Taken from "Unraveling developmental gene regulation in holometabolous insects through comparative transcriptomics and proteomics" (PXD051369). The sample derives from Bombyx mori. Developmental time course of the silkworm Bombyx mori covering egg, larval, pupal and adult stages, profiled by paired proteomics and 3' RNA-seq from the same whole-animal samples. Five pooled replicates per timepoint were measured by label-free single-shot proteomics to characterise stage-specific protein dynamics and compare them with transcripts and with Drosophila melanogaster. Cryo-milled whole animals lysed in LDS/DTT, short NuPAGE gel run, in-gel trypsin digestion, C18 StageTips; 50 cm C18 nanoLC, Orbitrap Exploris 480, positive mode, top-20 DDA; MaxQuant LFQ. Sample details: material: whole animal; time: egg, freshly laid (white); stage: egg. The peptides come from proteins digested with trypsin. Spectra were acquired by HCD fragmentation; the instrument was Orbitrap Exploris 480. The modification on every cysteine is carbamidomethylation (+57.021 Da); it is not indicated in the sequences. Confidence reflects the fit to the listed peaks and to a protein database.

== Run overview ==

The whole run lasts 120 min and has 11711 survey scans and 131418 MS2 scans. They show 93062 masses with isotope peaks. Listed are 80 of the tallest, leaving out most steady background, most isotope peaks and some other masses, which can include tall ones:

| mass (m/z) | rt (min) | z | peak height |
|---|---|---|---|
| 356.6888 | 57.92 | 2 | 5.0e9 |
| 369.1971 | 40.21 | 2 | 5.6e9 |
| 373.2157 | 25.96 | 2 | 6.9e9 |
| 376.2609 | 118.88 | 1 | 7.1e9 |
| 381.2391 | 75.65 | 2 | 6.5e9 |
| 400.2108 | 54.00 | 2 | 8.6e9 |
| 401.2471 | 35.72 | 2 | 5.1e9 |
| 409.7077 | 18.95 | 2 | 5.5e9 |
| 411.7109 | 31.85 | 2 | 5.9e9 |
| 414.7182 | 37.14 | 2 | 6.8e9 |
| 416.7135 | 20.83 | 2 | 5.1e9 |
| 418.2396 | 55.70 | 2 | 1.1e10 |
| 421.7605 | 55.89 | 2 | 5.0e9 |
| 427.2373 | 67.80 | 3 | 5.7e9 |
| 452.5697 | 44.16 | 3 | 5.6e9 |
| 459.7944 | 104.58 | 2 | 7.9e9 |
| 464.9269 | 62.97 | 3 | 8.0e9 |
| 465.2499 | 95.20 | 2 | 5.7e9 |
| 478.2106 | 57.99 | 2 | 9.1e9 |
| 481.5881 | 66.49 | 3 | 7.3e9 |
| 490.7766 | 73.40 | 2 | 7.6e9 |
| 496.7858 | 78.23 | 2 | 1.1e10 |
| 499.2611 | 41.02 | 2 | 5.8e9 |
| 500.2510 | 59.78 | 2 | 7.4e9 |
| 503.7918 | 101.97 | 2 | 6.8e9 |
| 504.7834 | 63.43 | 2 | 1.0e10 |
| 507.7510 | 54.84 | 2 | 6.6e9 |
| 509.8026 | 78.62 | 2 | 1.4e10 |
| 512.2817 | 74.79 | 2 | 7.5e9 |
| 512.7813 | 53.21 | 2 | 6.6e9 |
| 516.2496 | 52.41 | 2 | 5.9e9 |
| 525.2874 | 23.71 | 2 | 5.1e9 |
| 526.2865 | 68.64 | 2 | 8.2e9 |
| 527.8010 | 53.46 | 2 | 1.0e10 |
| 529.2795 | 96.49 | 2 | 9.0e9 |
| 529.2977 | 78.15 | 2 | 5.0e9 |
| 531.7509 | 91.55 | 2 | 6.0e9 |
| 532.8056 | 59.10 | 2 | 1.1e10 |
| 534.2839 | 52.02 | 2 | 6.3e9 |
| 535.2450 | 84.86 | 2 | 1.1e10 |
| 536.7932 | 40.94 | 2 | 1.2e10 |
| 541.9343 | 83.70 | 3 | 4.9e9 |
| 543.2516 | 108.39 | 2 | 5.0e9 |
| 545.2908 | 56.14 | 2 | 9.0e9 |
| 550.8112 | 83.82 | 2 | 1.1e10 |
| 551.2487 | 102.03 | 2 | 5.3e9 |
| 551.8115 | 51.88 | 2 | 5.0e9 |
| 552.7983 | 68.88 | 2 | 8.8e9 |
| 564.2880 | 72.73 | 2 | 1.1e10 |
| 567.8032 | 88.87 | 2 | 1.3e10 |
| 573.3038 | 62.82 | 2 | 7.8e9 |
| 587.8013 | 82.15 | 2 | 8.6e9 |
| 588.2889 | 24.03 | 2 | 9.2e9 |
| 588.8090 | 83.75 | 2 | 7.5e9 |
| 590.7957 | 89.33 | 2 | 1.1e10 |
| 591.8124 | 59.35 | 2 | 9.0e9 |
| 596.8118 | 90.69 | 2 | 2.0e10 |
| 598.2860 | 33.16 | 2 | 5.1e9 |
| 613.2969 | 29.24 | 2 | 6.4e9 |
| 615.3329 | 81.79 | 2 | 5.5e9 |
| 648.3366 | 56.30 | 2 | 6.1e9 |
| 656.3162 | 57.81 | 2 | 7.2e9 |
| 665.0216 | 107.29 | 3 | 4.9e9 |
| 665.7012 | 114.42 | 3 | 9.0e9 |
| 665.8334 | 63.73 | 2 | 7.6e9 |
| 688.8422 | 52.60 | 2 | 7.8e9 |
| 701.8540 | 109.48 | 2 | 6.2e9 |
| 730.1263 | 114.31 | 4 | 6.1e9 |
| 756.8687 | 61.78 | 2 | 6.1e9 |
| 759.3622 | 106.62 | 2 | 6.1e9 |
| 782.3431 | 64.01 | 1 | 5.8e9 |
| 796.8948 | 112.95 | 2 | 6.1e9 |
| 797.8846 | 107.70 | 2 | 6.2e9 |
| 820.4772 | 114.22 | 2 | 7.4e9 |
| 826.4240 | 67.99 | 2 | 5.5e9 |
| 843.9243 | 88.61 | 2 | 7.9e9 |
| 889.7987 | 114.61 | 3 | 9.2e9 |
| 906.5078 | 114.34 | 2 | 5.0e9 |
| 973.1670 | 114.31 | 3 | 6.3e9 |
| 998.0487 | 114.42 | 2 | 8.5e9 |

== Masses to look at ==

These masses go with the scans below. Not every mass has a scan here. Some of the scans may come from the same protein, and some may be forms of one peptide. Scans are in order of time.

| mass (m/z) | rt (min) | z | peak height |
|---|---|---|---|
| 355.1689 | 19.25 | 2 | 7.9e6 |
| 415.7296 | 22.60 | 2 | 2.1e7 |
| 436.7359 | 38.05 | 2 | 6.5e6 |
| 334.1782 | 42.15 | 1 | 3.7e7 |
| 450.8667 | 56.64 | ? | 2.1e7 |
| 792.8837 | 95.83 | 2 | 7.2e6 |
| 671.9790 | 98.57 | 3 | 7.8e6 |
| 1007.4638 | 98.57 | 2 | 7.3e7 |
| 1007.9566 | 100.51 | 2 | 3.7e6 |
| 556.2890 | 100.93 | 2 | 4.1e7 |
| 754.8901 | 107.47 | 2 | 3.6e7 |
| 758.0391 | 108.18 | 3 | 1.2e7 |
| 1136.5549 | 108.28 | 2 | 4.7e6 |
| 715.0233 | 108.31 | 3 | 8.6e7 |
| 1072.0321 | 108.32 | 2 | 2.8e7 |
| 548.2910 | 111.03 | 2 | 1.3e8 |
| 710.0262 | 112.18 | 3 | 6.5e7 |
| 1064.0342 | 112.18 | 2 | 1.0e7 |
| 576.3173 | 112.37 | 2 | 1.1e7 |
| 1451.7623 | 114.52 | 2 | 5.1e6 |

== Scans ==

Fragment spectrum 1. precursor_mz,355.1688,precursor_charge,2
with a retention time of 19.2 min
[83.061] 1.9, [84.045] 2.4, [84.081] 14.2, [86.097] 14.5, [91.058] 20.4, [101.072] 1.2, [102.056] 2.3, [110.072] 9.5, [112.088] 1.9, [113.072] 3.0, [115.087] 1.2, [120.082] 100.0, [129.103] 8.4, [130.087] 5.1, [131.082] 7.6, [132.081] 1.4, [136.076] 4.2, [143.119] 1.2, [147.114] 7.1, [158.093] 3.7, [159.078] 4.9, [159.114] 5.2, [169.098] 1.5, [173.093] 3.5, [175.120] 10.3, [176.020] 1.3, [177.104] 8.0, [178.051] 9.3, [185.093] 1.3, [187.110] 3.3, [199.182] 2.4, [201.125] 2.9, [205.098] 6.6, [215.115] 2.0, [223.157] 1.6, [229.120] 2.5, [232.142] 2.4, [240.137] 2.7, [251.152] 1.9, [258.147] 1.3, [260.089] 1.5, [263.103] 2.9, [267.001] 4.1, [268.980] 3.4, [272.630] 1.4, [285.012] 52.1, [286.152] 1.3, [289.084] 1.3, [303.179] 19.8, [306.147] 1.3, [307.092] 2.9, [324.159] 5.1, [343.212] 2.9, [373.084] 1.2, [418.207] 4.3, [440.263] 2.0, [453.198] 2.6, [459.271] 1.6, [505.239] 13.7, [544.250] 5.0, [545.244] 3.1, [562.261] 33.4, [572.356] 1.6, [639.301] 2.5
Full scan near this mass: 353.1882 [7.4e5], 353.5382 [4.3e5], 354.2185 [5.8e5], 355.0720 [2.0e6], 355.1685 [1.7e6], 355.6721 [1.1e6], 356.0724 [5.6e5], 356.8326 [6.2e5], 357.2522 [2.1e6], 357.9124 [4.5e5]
Fragment matches: 112.088: imm(R-NH3), 120.082: imm(F), 158.093: y1-NH3, 175.120: y1, 177.104: a2, 205.098: b2, 215.115: y2-NH3, 232.142: y2, 260.089: GSD internal, 272.630: y6-H2O^2+, 286.152: y3-NH3, 303.179: y3, 418.207: y4, 505.239: y5, 544.250: y6-H2O, 562.261: y6
Ranking: {"FGSDAGR": "firm, 99%"}
Source protein: Phenoloxidase subunit 1 (Q27451)

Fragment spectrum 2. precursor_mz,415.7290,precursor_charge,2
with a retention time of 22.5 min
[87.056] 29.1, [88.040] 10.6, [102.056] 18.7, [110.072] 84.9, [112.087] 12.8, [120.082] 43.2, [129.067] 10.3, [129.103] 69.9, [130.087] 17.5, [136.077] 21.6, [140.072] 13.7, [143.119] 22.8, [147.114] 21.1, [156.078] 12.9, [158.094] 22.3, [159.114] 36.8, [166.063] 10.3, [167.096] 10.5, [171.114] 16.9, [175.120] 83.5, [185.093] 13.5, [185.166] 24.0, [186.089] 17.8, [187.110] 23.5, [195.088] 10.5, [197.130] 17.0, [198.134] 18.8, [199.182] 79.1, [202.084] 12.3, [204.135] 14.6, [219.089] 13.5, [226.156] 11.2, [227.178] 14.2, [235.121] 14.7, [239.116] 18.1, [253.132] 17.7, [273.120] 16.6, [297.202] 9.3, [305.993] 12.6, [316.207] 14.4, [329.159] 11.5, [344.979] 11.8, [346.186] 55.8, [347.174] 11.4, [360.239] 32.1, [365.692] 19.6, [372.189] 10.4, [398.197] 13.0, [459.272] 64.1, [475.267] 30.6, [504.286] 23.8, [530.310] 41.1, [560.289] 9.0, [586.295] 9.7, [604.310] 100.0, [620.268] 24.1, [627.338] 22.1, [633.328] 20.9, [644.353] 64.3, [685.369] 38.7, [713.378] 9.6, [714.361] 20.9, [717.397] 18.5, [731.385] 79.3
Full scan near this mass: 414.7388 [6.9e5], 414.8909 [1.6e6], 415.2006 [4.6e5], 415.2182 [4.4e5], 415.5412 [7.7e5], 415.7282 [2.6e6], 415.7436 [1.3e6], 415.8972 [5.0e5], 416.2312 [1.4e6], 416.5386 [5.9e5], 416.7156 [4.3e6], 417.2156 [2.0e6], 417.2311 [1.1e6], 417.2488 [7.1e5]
Fragment matches: 87.056: imm(N), 112.087: imm(R-NH3), 158.094: y1-NH3, 159.114: a2, 175.120: y1, 187.110: b2, 273.120: SNA internal, 329.159: y3-NH3, 346.186: y3, 372.189: b4, 459.272: y4, 530.310: y5, 644.353: y6, 713.378: y7-H2O, 714.361: y7-NH3, 731.385: y7
Ranking: {"VSNAIGNR": "firm, 99%"}
Source protein: Phenoloxidase subunit 1 (Q27451)

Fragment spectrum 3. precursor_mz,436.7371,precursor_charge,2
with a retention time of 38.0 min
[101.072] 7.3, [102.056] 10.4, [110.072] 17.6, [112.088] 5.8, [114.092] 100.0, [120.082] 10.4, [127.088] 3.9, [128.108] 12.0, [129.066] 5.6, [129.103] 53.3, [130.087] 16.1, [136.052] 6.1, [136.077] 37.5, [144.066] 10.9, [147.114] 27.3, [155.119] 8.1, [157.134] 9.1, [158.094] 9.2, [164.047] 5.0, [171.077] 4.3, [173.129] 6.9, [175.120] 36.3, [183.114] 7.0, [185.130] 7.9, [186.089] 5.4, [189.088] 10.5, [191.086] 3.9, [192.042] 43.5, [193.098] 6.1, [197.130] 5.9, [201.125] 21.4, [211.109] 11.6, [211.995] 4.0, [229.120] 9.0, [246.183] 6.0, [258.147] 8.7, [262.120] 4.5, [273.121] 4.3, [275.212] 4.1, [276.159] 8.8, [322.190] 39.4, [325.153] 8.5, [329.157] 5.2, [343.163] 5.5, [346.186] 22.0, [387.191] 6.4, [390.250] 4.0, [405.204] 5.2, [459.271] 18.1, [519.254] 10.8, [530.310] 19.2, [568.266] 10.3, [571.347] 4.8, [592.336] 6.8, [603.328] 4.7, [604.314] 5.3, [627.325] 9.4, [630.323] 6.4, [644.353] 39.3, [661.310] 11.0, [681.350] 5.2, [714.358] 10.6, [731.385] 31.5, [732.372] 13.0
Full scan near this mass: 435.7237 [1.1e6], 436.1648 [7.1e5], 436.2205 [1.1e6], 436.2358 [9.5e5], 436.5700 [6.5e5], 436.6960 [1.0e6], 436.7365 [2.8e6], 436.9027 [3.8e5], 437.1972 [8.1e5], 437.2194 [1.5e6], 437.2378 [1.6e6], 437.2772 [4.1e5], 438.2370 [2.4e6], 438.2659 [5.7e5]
Compared with scan 2, the neutral mass is about 42.02 Da heavier. The peaks in common include that scan's y1, y3, y4, y5, y6 and y7. Shifted by that mass: that scan's b2 to 229.120.
Fragment matches: 112.088: imm(R-NH3), 114.092: a1, 157.134: AI-CO internal, 158.094: y1-NH3, 175.120: y1, 185.130: AI internal, 186.089: NA internal, 201.125: a2, 211.109: b2-H2O, 229.120: b2, 273.121: SNA internal, 325.153: b3-H2O, 329.157: y3-NH3, 343.163: b3, 346.186: y3, 459.271: y4, 530.310: y5, 627.325: y6-NH3, 644.353: y6, 714.358: y7-NH3, 731.385: y7
Ranking: {"[Acetyl]-VSNAIGNR": "good, 85%", "none of these": "speculative, 15%"}
Source protein: Phenoloxidase subunit 1 (Q27451)

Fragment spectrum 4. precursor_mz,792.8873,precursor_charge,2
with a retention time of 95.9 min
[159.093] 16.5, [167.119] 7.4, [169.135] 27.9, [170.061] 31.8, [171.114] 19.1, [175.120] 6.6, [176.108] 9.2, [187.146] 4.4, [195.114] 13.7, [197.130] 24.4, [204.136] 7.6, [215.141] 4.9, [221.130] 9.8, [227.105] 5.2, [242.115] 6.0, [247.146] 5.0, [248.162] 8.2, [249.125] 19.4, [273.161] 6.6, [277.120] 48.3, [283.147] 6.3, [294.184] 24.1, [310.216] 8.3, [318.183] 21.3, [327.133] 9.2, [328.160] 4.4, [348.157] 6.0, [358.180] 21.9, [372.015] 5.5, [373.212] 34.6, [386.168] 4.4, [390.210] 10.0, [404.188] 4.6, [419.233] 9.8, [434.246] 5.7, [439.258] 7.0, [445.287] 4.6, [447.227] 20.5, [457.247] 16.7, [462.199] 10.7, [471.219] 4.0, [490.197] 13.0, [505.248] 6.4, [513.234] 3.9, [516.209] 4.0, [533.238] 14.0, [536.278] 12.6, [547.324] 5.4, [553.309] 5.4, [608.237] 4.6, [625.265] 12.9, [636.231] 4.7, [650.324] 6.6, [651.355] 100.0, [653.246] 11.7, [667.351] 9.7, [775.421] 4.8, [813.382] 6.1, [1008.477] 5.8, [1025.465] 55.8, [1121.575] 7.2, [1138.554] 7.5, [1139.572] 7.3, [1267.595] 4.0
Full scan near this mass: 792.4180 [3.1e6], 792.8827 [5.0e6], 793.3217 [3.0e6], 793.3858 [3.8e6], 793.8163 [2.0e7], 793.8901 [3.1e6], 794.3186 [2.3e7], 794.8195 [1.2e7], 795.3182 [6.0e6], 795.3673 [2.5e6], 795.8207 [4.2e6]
Fragment matches: 171.114: b2, 318.183: b3, 327.133: PDN internal, 373.212: y3, 419.233: a4, 447.227: b4, 490.197: PDNY internal, 513.234: y8^2+, 536.278: y4, 813.382: y6, 1025.465: y8, 1138.554: y9, 1267.595: y10
Ranking: {"AVFEIPDNYYPEK": "firm, 99%"}
Source protein: Phenoloxidase subunit 1 (Q27451)

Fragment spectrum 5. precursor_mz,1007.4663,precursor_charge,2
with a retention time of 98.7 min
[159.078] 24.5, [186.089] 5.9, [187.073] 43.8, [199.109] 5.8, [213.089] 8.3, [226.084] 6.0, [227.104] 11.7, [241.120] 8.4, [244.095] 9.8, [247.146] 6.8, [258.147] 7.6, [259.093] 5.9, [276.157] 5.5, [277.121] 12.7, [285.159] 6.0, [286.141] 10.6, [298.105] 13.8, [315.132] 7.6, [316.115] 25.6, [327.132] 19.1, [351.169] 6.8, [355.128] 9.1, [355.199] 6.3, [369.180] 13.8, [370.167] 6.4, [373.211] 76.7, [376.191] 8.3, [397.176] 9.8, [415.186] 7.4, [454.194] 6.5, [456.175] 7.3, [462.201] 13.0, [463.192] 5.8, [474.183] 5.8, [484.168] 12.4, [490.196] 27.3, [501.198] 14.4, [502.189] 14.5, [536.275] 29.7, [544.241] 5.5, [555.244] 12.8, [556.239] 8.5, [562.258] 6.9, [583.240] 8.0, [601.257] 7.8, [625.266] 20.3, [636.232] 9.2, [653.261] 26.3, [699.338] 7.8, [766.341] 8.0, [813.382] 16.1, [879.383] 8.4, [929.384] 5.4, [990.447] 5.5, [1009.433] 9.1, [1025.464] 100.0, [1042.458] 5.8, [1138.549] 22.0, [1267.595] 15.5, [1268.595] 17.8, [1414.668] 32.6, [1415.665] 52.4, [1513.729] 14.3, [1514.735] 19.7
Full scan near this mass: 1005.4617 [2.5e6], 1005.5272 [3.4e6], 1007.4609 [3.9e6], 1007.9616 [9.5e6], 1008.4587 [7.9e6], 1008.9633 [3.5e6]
Relative to scan 4, this peptide measures about 429.16 Da heavier. Shared peaks include scan 4's y3, y4, y6, y8, y9 and y10.
Fragment matches: 159.078: a2, 186.089: NA internal, 187.073: b2, 199.109: PE-CO internal, 213.089: PD internal, 226.084: EN-H2O internal, 227.104: PE internal, 244.095: EN internal, 247.146: VF internal, 258.147: y2-H2O, 259.093: EE internal, 276.157: y2, 277.121: FE internal, 285.159: NAV internal, 298.105: b3-H2O, 315.132: ENA internal, 316.115: b3, 327.132: PDN internal, 355.199: y3-H2O, 373.211: y3, 376.191: VFE internal, 484.168: b5-NH3, 490.196: PDNY internal, 501.198: b5, 536.275: y4, 583.240: b6-NH3, 653.261: PDNYY internal, 699.338: y5, 813.382: y6, 1025.464: y8, 1138.549: y9, 1267.595: y10, 1268.595: y10 M+1, 1414.668: y11, 1415.665: y11 M+1, 1513.729: y12, 1514.735: y12 M+1
Ranking: {"GEENAVFEIPDNYYPEK": "firm, 99%"}
Source protein: Phenoloxidase subunit 1 (Q27451)

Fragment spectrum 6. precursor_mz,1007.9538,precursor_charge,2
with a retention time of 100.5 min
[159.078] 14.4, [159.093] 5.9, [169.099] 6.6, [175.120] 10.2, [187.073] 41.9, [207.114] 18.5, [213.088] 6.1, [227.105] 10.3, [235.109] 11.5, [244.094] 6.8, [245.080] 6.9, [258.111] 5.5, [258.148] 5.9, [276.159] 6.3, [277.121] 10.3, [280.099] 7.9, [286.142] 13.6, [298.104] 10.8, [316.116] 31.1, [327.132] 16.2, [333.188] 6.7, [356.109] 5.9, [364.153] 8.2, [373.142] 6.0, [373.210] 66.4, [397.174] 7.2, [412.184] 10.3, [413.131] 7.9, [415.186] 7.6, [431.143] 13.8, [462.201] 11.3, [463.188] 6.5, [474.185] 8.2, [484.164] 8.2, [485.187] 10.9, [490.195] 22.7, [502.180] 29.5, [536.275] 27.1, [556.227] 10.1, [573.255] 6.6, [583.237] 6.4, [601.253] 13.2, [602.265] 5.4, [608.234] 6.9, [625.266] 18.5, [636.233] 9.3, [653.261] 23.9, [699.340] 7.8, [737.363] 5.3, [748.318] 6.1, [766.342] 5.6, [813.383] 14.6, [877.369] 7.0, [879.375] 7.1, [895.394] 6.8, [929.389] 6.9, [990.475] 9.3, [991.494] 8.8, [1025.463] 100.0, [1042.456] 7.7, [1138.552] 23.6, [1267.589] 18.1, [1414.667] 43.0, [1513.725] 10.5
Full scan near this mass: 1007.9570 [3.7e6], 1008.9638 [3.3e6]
Against scan 5, this peptide measures about 0.97 Da heavier. The peaks in common include that scan's y4, y5, y6, y8, y9, y10, y11 and y12. Moved by the same mass: that scan's b5 to 502.180.
Fragment matches: 159.078: a2, 187.073: b2, 213.088: PD internal, 227.105: PE internal, 245.080: EN[Deamidated] internal, 258.148: y2-H2O, 276.159: y2, 277.121: FE internal, 286.142: N[Deamidated]AV internal, 298.104: b3-H2O, 316.116: b3, 327.132: PDN internal, 373.210: y3, 413.131: b4-H2O, 415.186: EN[Deamidated]AV internal, 431.143: b4, 474.185: a5, 484.164: b5-H2O, 490.195: PDNY internal, 502.180: b5, 536.275: y4, 573.255: a6, 583.237: b6-H2O, 601.253: b6, 653.261: PDNYY internal, 699.340: y5, 748.318: b7, 813.383: y6, 877.369: b8, 1025.463: y8, 1138.552: y9, 1267.589: y10, 1414.667: y11, 1513.725: y12
Ranking: {"GEEN[Deamidated]AVFEIPDNYYPEK": "firm, 99%"}
Source protein: Phenoloxidase subunit 1 (Q27451)

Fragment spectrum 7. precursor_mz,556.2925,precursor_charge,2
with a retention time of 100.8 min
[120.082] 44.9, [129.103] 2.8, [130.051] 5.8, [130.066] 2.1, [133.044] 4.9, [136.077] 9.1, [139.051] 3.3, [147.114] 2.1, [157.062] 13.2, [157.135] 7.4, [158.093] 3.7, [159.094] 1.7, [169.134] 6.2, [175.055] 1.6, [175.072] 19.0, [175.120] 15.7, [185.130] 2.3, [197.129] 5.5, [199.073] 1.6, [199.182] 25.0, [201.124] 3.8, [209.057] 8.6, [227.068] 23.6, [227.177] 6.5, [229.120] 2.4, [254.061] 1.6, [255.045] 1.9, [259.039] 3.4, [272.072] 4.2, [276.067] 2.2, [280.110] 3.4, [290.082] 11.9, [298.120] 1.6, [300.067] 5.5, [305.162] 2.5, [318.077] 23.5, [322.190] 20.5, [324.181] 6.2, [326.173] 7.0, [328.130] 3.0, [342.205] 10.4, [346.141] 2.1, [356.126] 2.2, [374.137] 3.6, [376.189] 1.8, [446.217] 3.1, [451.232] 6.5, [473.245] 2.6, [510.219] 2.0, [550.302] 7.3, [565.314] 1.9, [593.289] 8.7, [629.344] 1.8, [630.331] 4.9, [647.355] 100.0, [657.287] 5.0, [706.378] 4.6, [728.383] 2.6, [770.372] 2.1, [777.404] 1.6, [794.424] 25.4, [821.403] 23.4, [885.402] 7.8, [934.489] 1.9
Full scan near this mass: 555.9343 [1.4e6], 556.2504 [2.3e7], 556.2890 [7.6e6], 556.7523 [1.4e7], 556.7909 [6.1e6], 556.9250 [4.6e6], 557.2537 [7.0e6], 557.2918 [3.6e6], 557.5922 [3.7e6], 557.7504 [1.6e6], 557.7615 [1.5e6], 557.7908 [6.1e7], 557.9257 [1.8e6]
Fragment matches: 120.082: imm(F), 158.093: y1-NH3, 175.120: y1, 199.182: a2, 227.177: b2, 342.205: b3, 376.189: DIF internal, 446.217: y4-CH4SO, 510.219: y4, 593.289: y5-CH4SO, 657.287: y5, 706.378: y6-CH4SO, 770.372: y6, 821.403: y7-CH4SO, 885.402: y7, 934.489: y8-CH4SO
Ranking: {"LIDIFM[Oxidation]GMR": "fair, 65%", "LIDIFMGM[Oxidation]R": "speculative, 25%"}
The peaks do not settle the modification site.
Source protein: Phenoloxidase subunit 1 (Q27451)

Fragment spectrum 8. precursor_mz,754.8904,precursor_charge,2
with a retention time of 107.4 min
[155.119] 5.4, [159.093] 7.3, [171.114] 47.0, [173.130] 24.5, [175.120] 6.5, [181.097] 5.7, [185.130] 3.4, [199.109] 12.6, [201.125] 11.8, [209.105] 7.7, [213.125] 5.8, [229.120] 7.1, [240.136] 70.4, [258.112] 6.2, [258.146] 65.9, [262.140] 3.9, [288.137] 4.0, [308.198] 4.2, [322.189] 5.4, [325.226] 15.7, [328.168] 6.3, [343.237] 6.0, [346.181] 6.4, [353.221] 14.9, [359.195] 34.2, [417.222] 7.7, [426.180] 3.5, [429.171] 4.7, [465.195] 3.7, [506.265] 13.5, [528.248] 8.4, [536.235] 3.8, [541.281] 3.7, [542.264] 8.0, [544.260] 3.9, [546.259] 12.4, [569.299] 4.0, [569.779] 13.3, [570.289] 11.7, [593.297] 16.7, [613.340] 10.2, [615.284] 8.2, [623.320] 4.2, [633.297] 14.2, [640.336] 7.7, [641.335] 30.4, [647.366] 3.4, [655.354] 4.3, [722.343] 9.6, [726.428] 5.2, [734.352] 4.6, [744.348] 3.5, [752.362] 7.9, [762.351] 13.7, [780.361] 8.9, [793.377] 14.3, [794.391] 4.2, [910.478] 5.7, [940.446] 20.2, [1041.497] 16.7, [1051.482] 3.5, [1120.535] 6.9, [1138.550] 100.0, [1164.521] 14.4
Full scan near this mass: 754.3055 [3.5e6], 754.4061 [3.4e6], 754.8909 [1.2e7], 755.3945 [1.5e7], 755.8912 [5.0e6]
Fragment matches: 171.114: b2, 173.130: LS-CO internal, 181.097: PT-H2O internal, 199.109: PT internal, 201.125: LS internal, 240.136: b3-H2O, 258.146: b3, 262.140: y2, 328.168: PTF-H2O internal, 346.181: PTF internal, 353.221: b4-H2O, 359.195: y3, 506.265: y4, 546.259: PTFAE internal, 569.779: y10^2+, 593.297: y5, 633.297: PTFAES internal, 722.343: y6, 793.377: y7, 940.446: y8, 1041.497: y9, 1120.535: y10-H2O, 1138.550: y10
Ranking: {"GLSIPTFAESFPDK": "firm, 99%"}
Source protein: Phenoloxidase subunit 1 (Q27451)

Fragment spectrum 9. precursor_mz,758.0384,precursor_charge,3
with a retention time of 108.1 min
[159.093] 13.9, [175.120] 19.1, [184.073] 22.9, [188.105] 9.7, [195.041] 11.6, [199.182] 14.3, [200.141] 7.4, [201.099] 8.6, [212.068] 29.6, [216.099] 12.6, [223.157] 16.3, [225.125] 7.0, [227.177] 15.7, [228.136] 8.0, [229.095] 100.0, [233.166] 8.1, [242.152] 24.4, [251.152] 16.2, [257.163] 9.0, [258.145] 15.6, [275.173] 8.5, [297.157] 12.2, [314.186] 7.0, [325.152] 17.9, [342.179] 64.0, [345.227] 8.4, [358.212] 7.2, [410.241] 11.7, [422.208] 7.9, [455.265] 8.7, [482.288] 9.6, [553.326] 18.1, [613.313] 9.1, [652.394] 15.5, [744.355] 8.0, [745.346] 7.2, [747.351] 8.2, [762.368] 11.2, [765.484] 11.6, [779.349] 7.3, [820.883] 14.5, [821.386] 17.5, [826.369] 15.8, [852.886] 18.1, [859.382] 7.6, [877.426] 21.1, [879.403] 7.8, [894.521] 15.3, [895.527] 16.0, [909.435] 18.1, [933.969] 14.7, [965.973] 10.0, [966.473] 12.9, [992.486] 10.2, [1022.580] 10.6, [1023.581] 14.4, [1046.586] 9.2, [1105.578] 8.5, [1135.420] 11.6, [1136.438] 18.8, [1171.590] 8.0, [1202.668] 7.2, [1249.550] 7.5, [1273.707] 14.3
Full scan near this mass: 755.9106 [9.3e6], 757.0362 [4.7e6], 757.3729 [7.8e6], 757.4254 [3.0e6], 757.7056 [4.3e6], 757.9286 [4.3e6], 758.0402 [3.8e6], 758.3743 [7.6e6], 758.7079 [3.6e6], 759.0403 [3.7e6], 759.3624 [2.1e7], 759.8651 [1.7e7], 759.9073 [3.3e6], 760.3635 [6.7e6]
Fragment matches: 201.099: a2, 212.068: b2-NH3, 229.095: b2, 257.163: y2-H2O, 258.145: y2-NH3, 275.173: y2, 314.186: a3, 325.152: b3-NH3, 342.179: b3, 358.212: y3-CH4SO, 422.208: y3, 455.265: b4, 747.351: y12-CH4SO^2+, 762.368: y6-CH4SO, 779.349: y12^2+, 820.883: y13-CH4SO^2+, 821.386: y13-CH4SO^2+ M+1, 826.369: y6, 852.886: y13^2+, 877.426: y14-CH4SO^2+, 909.435: y14^2+, 933.969: y15-CH4SO^2+, 965.973: y15^2+, 966.473: y15^2+ M+1
Ranking: {"NNLLLFFDRPSEPCFM[Oxidation]QK": "good, 90%"}
Source protein: Phenoloxidase subunit 1 (Q27451)
Apparently also in the isolation window: HLNTFMDCDLQELVAHGLR, 3+, precursor 757.04. Ions: 175.120: y1, 251.152: b2, 345.227: y3, 482.288: y4, 553.326: y5, 613.313: b5, 652.394: y6, 744.355: b6, 859.382: b7, 894.521: y8, 1022.580: y9

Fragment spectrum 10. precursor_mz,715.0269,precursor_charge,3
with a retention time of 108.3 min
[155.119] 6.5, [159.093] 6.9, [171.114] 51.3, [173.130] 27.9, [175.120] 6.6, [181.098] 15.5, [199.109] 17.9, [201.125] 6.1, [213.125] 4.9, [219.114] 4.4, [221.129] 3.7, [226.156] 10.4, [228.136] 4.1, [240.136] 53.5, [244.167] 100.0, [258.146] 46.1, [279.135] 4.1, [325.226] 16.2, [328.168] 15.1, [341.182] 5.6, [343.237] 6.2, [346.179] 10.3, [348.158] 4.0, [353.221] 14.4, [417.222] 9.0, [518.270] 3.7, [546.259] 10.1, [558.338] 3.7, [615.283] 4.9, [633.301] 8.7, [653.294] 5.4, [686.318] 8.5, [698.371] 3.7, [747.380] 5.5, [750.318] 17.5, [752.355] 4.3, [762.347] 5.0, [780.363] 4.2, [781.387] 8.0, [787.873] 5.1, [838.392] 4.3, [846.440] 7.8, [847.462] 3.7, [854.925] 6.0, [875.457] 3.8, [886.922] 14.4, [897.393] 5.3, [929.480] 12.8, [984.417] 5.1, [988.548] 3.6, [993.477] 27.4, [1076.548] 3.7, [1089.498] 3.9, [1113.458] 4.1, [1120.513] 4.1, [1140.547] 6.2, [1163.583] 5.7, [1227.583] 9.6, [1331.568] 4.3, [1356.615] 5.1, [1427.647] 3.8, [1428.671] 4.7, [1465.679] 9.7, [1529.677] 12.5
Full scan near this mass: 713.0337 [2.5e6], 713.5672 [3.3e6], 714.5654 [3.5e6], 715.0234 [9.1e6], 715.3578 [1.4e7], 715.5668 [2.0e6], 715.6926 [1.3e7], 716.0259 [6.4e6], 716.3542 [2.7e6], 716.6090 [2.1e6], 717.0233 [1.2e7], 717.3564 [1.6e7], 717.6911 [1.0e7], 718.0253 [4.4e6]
Compared with scan 8, this peptide measures about 634.29 Da heavier. Shared peaks include scan 8's b2 and b3. Moved by the same mass: scan 8's y3 to 993.477 (y8 here), y4 to 1140.547 (y9 here), y5 to 1227.583 (y10 here), y6 to 1356.615 (y11 here), y7 to 1427.647 (y12 here).
Fragment matches: 171.114: b2, 173.130: LS-CO internal, 181.098: PT-H2O internal, 199.109: PT internal, 201.125: LS internal, 219.114: FA internal, 226.156: y2-H2O, 240.136: b3-H2O, 244.167: y2, 258.146: b3, 328.168: PTF-H2O internal, 341.182: y3-H2O, 346.179: PTF internal, 348.158: FAE internal, 353.221: b4-H2O, 546.259: PTFAE internal, 653.294: y5, 750.318: PDKFM[Oxidation]D internal, 781.387: y6, 787.873: y13^2+, 838.392: y14^2+, 854.925: y15-CH4SO^2+, 886.922: y15^2+, 929.480: y8-CH4SO, 993.477: y8, 1076.548: y9-CH4SO, 1140.547: y9, 1163.583: y10-CH4SO, 1227.583: y10, 1356.615: y11, 1427.647: y12
Ranking: {"GLSIPTFAESFPDKFM[Oxidation]DPK": "good, 90%"}
Source protein: Phenoloxidase subunit 1 (Q27451)

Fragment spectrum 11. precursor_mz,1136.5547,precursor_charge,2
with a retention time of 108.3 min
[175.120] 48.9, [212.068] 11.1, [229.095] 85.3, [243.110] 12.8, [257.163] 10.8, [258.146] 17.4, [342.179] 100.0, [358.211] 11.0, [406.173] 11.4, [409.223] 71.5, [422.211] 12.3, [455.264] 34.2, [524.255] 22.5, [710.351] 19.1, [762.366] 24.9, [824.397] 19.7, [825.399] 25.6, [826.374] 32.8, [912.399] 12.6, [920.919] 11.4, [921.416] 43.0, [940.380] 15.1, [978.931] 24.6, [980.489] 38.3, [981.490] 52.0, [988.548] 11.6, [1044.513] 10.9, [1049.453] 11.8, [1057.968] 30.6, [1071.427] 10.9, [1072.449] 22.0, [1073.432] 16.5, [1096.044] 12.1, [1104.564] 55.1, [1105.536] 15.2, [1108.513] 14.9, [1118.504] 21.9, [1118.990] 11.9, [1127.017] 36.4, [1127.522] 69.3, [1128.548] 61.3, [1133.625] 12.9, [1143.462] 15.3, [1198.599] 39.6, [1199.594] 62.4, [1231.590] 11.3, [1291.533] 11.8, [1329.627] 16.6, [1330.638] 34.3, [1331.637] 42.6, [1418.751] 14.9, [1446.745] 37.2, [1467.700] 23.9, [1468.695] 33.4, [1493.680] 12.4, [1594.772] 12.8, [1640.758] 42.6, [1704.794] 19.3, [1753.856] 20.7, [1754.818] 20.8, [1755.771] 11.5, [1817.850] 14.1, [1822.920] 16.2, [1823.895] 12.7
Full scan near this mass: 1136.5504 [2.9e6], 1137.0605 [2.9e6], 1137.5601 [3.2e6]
Same neutral mass as scan 9, at another charge and at about the same time. Shared peaks include that scan's b2, b3, b4, y3 and y6.
Fragment matches: 212.068: b2-NH3, 229.095: b2, 257.163: y2-H2O, 258.146: y2-NH3, 342.179: b3, 358.211: y3-CH4SO, 422.211: y3, 455.264: b4, 762.366: y6-CH4SO, 826.374: y6, 1104.564: parent-CH4SO^2+, 1133.625: b9, 1231.590: y10-CH4SO, 1418.751: a12, 1446.745: b12, 1640.758: y13-CH4SO, 1753.856: y14-CH4SO, 1817.850: y14
Ranking: {"NNLLLFFDRPSEPCFM[Oxidation]QK": "good, 90%"}
Source protein: Phenoloxidase subunit 1 (Q27451)

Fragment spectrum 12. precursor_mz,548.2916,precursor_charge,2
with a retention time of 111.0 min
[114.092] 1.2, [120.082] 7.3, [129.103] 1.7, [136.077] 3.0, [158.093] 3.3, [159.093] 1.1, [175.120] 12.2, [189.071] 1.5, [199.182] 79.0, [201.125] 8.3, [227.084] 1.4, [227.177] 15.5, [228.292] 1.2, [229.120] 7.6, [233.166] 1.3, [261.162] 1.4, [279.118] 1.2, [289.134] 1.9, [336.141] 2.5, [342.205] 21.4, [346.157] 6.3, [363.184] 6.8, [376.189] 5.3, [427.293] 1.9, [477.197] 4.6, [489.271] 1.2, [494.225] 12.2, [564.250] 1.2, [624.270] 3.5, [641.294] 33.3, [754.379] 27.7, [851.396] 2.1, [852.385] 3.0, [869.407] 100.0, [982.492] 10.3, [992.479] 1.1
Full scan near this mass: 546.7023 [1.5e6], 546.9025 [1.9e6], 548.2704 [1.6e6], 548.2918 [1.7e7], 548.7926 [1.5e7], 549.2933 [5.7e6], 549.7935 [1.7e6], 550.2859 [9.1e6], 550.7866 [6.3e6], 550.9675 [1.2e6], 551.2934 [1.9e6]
Fragment matches: 120.082: imm(F), 158.093: y1-NH3, 175.120: y1, 189.071: MG internal, 199.182: a2, 201.125: ID-CO internal, 227.177: b2, 229.120: ID internal, 233.166: IF-CO internal, 261.162: IF internal, 279.118: FM internal, 289.134: y2-NH3, 336.141: FMG internal, 342.205: b3, 346.157: y3-NH3, 363.184: y3, 376.189: DIF internal, 477.197: y4-NH3, 489.271: IDIF internal, 494.225: y4, 624.270: y5-NH3, 641.294: y5, 754.379: y6, 851.396: y7-H2O, 852.385: y7-NH3, 869.407: y7, 982.492: y8
Ranking: {"LIDIFMGMR": "firm, 99%"}
Source protein: Phenoloxidase subunit 1 (Q27451)

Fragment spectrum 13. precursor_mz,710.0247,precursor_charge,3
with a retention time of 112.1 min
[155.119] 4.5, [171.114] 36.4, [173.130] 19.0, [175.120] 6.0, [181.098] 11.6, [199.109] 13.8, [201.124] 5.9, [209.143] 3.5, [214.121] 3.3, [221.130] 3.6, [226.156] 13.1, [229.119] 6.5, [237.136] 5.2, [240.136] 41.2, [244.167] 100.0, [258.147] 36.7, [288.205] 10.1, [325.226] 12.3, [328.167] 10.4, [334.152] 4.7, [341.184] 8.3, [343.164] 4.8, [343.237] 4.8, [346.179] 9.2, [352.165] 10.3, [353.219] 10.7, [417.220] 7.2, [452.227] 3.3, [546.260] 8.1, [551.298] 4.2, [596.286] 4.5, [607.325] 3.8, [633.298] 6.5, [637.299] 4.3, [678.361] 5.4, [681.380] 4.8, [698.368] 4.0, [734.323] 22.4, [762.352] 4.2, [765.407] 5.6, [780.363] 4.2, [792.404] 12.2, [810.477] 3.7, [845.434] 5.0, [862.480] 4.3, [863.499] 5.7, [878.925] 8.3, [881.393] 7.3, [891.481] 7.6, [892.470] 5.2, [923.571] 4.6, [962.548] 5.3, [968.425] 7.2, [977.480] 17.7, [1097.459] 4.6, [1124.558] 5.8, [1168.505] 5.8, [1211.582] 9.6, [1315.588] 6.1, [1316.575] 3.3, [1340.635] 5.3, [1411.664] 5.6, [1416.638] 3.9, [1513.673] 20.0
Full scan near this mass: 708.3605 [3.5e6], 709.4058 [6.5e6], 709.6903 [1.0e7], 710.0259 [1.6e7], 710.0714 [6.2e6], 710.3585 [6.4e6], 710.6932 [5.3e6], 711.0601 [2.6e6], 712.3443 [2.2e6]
Fragment matches: 171.114: b2, 173.130: LS-CO internal, 181.098: PT-H2O internal, 199.109: PT internal, 201.124: LS internal, 226.156: y2-H2O, 240.136: b3-H2O, 244.167: y2, 258.147: b3, 328.167: PTF-H2O internal, 341.184: y3-H2O, 346.179: PTF internal, 353.219: b4-H2O, 546.260: PTFAE internal, 637.299: y5, 734.323: PDKFMD internal, 765.407: y6, 878.925: y15^2+, 977.480: y8, 1124.558: y9, 1211.582: y10, 1340.635: y11, 1411.664: y12
Ranking: {"GLSIPTFAESFPDKFMDPK with an M+1 precursor": "firm, 99%"}
Source protein: Phenoloxidase subunit 1 (Q27451)

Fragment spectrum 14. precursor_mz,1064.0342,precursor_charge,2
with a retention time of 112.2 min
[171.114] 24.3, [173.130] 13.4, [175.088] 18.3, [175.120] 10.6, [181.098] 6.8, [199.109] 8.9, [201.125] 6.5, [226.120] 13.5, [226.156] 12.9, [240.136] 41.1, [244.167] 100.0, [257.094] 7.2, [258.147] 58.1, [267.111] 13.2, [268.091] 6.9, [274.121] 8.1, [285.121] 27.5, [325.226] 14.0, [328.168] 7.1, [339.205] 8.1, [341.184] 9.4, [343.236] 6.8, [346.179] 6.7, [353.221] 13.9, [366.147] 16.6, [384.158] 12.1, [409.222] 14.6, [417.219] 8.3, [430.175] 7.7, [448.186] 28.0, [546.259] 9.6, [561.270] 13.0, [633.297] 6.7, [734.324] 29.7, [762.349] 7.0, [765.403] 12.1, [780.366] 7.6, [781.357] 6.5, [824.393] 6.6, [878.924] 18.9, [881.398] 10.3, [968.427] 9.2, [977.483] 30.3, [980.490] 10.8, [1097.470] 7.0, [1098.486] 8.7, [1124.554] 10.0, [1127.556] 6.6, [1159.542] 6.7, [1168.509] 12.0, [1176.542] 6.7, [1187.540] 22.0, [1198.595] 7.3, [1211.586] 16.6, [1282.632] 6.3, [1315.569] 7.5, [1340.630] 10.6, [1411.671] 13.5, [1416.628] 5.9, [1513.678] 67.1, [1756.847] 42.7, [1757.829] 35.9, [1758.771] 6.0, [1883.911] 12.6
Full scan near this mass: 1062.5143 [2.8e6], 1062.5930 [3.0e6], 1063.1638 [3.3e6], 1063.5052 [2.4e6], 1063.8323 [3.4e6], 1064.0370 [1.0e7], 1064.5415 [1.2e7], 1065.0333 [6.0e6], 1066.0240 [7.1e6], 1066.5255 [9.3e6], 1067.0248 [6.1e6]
Against scan 10, the neutral mass is about 16.01 Da lighter. Recurring here: scan 10's b2, b3 and y2. Shifted by that mass: scan 10's y8 to 977.483, y9 to 1124.554, y10 to 1211.586, y11 to 1340.630, y12 to 1411.671.
Fragment matches: 171.114: b2, 173.130: LS-CO internal, 181.098: PT-H2O internal, 199.109: PT internal, 201.125: LS internal, 226.156: y2-H2O, 240.136: b3-H2O, 244.167: y2, 258.147: b3, 328.168: PTF-H2O internal, 341.184: y3-H2O, 346.179: PTF internal, 353.221: b4-H2O, 417.219: PTFA internal, 546.259: PTFAE internal, 633.297: PTFAES internal, 734.324: PDKFMD internal, 765.403: y6, 878.924: y15^2+, 977.483: y8, 1124.554: y9, 1211.586: y10, 1340.630: y11, 1411.671: y12, 1756.847: y15, 1883.911: b17
Ranking: {"GLSIPTFAESFPDKFMDPK": "firm, 99%"}
Source protein: Phenoloxidase subunit 1 (Q27451)

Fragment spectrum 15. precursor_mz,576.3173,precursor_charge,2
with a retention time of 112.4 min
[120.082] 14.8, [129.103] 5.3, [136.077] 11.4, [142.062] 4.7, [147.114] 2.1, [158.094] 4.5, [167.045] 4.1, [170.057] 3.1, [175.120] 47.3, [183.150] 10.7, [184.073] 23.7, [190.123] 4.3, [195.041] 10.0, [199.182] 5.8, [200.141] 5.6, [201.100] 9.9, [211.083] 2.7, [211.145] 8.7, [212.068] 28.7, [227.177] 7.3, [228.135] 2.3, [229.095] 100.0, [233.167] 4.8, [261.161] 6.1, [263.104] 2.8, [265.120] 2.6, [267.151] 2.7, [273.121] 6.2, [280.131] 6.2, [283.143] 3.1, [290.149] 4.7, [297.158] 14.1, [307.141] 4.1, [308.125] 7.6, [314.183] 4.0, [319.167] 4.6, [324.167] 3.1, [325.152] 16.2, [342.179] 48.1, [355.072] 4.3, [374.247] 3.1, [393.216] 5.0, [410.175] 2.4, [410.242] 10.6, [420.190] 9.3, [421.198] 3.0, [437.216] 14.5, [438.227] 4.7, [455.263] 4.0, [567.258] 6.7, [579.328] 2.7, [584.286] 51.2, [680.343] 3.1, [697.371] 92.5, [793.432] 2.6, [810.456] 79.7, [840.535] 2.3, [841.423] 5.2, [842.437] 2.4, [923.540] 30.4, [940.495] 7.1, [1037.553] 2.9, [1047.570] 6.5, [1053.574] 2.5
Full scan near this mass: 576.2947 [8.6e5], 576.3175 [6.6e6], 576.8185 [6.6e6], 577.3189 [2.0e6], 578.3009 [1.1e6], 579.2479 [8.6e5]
Relative to scan 9, this peptide measures about 1120.47 Da lighter. Shared peaks include that scan's b2, b3 and b4.
Fragment matches: 120.082: imm(F), 158.094: y1-NH3, 175.120: y1, 199.182: LL-CO internal, 200.141: NL-CO internal, 201.100: a2, 211.083: b2-H2O, 212.068: b2-NH3, 227.177: LL internal, 228.135: NL internal, 229.095: b2, 233.167: LF-CO internal, 261.161: LF internal, 263.104: FD internal, 273.121: y2-NH3, 290.149: y2, 314.183: a3, 324.167: b3-H2O, 325.152: b3-NH3, 342.179: b3, 374.247: LLF internal, 410.175: FFD internal, 420.190: y3-NH3, 437.216: y3, 455.263: b4, 567.258: y4-NH3, 584.286: y4, 680.343: y5-NH3, 697.371: y5, 793.432: y6-NH3, 810.456: y6, 923.540: y7
Ranking: {"NNLLLFFDR": "firm, 99%"}
Source protein: Phenoloxidase subunit 1 (Q27451)

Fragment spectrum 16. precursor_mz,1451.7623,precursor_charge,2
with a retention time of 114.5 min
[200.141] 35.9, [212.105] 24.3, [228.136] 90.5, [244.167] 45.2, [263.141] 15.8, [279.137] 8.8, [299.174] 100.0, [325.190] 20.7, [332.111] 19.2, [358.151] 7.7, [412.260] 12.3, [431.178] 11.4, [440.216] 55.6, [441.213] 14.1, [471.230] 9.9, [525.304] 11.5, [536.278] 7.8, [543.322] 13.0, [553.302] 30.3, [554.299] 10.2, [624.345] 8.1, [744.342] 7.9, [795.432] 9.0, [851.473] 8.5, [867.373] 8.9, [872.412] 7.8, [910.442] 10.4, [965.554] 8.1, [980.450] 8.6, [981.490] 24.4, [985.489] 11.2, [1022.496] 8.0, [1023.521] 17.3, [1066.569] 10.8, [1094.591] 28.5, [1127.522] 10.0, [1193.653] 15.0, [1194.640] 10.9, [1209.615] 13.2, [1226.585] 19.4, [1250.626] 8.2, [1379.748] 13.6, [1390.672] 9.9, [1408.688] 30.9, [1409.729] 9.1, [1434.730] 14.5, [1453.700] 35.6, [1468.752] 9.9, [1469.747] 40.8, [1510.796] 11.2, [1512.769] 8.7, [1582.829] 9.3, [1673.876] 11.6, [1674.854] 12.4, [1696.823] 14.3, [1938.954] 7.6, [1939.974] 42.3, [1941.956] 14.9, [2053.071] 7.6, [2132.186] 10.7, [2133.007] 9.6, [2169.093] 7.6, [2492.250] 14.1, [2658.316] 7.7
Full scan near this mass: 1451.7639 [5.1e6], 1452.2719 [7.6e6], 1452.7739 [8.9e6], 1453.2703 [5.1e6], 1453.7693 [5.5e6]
Fragment matches: 200.141: a2, 228.136: b2, 244.167: y2, 299.174: b3, 325.190: LPN internal, 412.260: b4, 440.216: PNLD internal, 471.230: LPME internal, 553.302: PNLDL internal, 851.473: b8, 965.554: y8, 1094.591: y9, 1468.752: y12, 1938.954: y16, 2658.316: y23-NH3
Ranking: {"NIALPNLDLPMELPYNEQFSLFVPK": "good, 90%"}
Source protein: Phenoloxidase subunit 1 (Q27451)

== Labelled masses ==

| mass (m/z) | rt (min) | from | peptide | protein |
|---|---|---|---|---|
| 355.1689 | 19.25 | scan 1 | FGSDAGR | Phenoloxidase subunit 1 (Q27451) |
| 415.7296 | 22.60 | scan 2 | VSNAIGNR | Phenoloxidase subunit 1 (Q27451) |
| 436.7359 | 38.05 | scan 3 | [Acetyl]-VSNAIGNR | Phenoloxidase subunit 1 (Q27451) |
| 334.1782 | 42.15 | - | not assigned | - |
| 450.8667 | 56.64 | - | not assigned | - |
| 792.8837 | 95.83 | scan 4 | AVFEIPDNYYPEK | Phenoloxidase subunit 1 (Q27451) |
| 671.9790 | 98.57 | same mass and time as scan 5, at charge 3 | GEENAVFEIPDNYYPEK | Phenoloxidase subunit 1 (Q27451) |
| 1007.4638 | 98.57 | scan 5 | GEENAVFEIPDNYYPEK | Phenoloxidase subunit 1 (Q27451) |
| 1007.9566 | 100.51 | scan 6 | GEEN[Deamidated]AVFEIPDNYYPEK | Phenoloxidase subunit 1 (Q27451) |
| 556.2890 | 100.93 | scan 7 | LIDIFM[Oxidation]GMR (site uncertain) | Phenoloxidase subunit 1 (Q27451) |
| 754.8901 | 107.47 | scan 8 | GLSIPTFAESFPDK | Phenoloxidase subunit 1 (Q27451) |
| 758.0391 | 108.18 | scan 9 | NNLLLFFDRPSEPCFM[Oxidation]QK | Phenoloxidase subunit 1 (Q27451) |
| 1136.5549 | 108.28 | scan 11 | NNLLLFFDRPSEPCFM[Oxidation]QK | Phenoloxidase subunit 1 (Q27451) |
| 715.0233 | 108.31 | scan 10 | GLSIPTFAESFPDKFM[Oxidation]DPK | Phenoloxidase subunit 1 (Q27451) |
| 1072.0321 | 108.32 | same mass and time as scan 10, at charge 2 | GLSIPTFAESFPDKFM[Oxidation]DPK | Phenoloxidase subunit 1 (Q27451) |
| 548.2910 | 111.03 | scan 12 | LIDIFMGMR | Phenoloxidase subunit 1 (Q27451) |
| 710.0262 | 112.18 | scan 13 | GLSIPTFAESFPDKFMDPK with an M+1 precursor | Phenoloxidase subunit 1 (Q27451) |
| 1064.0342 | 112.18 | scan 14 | GLSIPTFAESFPDKFMDPK | Phenoloxidase subunit 1 (Q27451) |
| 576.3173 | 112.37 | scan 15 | NNLLLFFDR | Phenoloxidase subunit 1 (Q27451) |
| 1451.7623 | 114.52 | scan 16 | NIALPNLDLPMELPYNEQFSLFVPK | Phenoloxidase subunit 1 (Q27451) |

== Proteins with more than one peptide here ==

- Scans 1, 2, 3, 4, 5, 6, 7, 8, 9, 10, 11, 12, 13, 14, 15 and 16: 10 peptides of Phenoloxidase subunit 1 (Q27451). These scans cover residues 6-40, 44-58, 64-88, 96-104 and 141-159 of its 685 residues.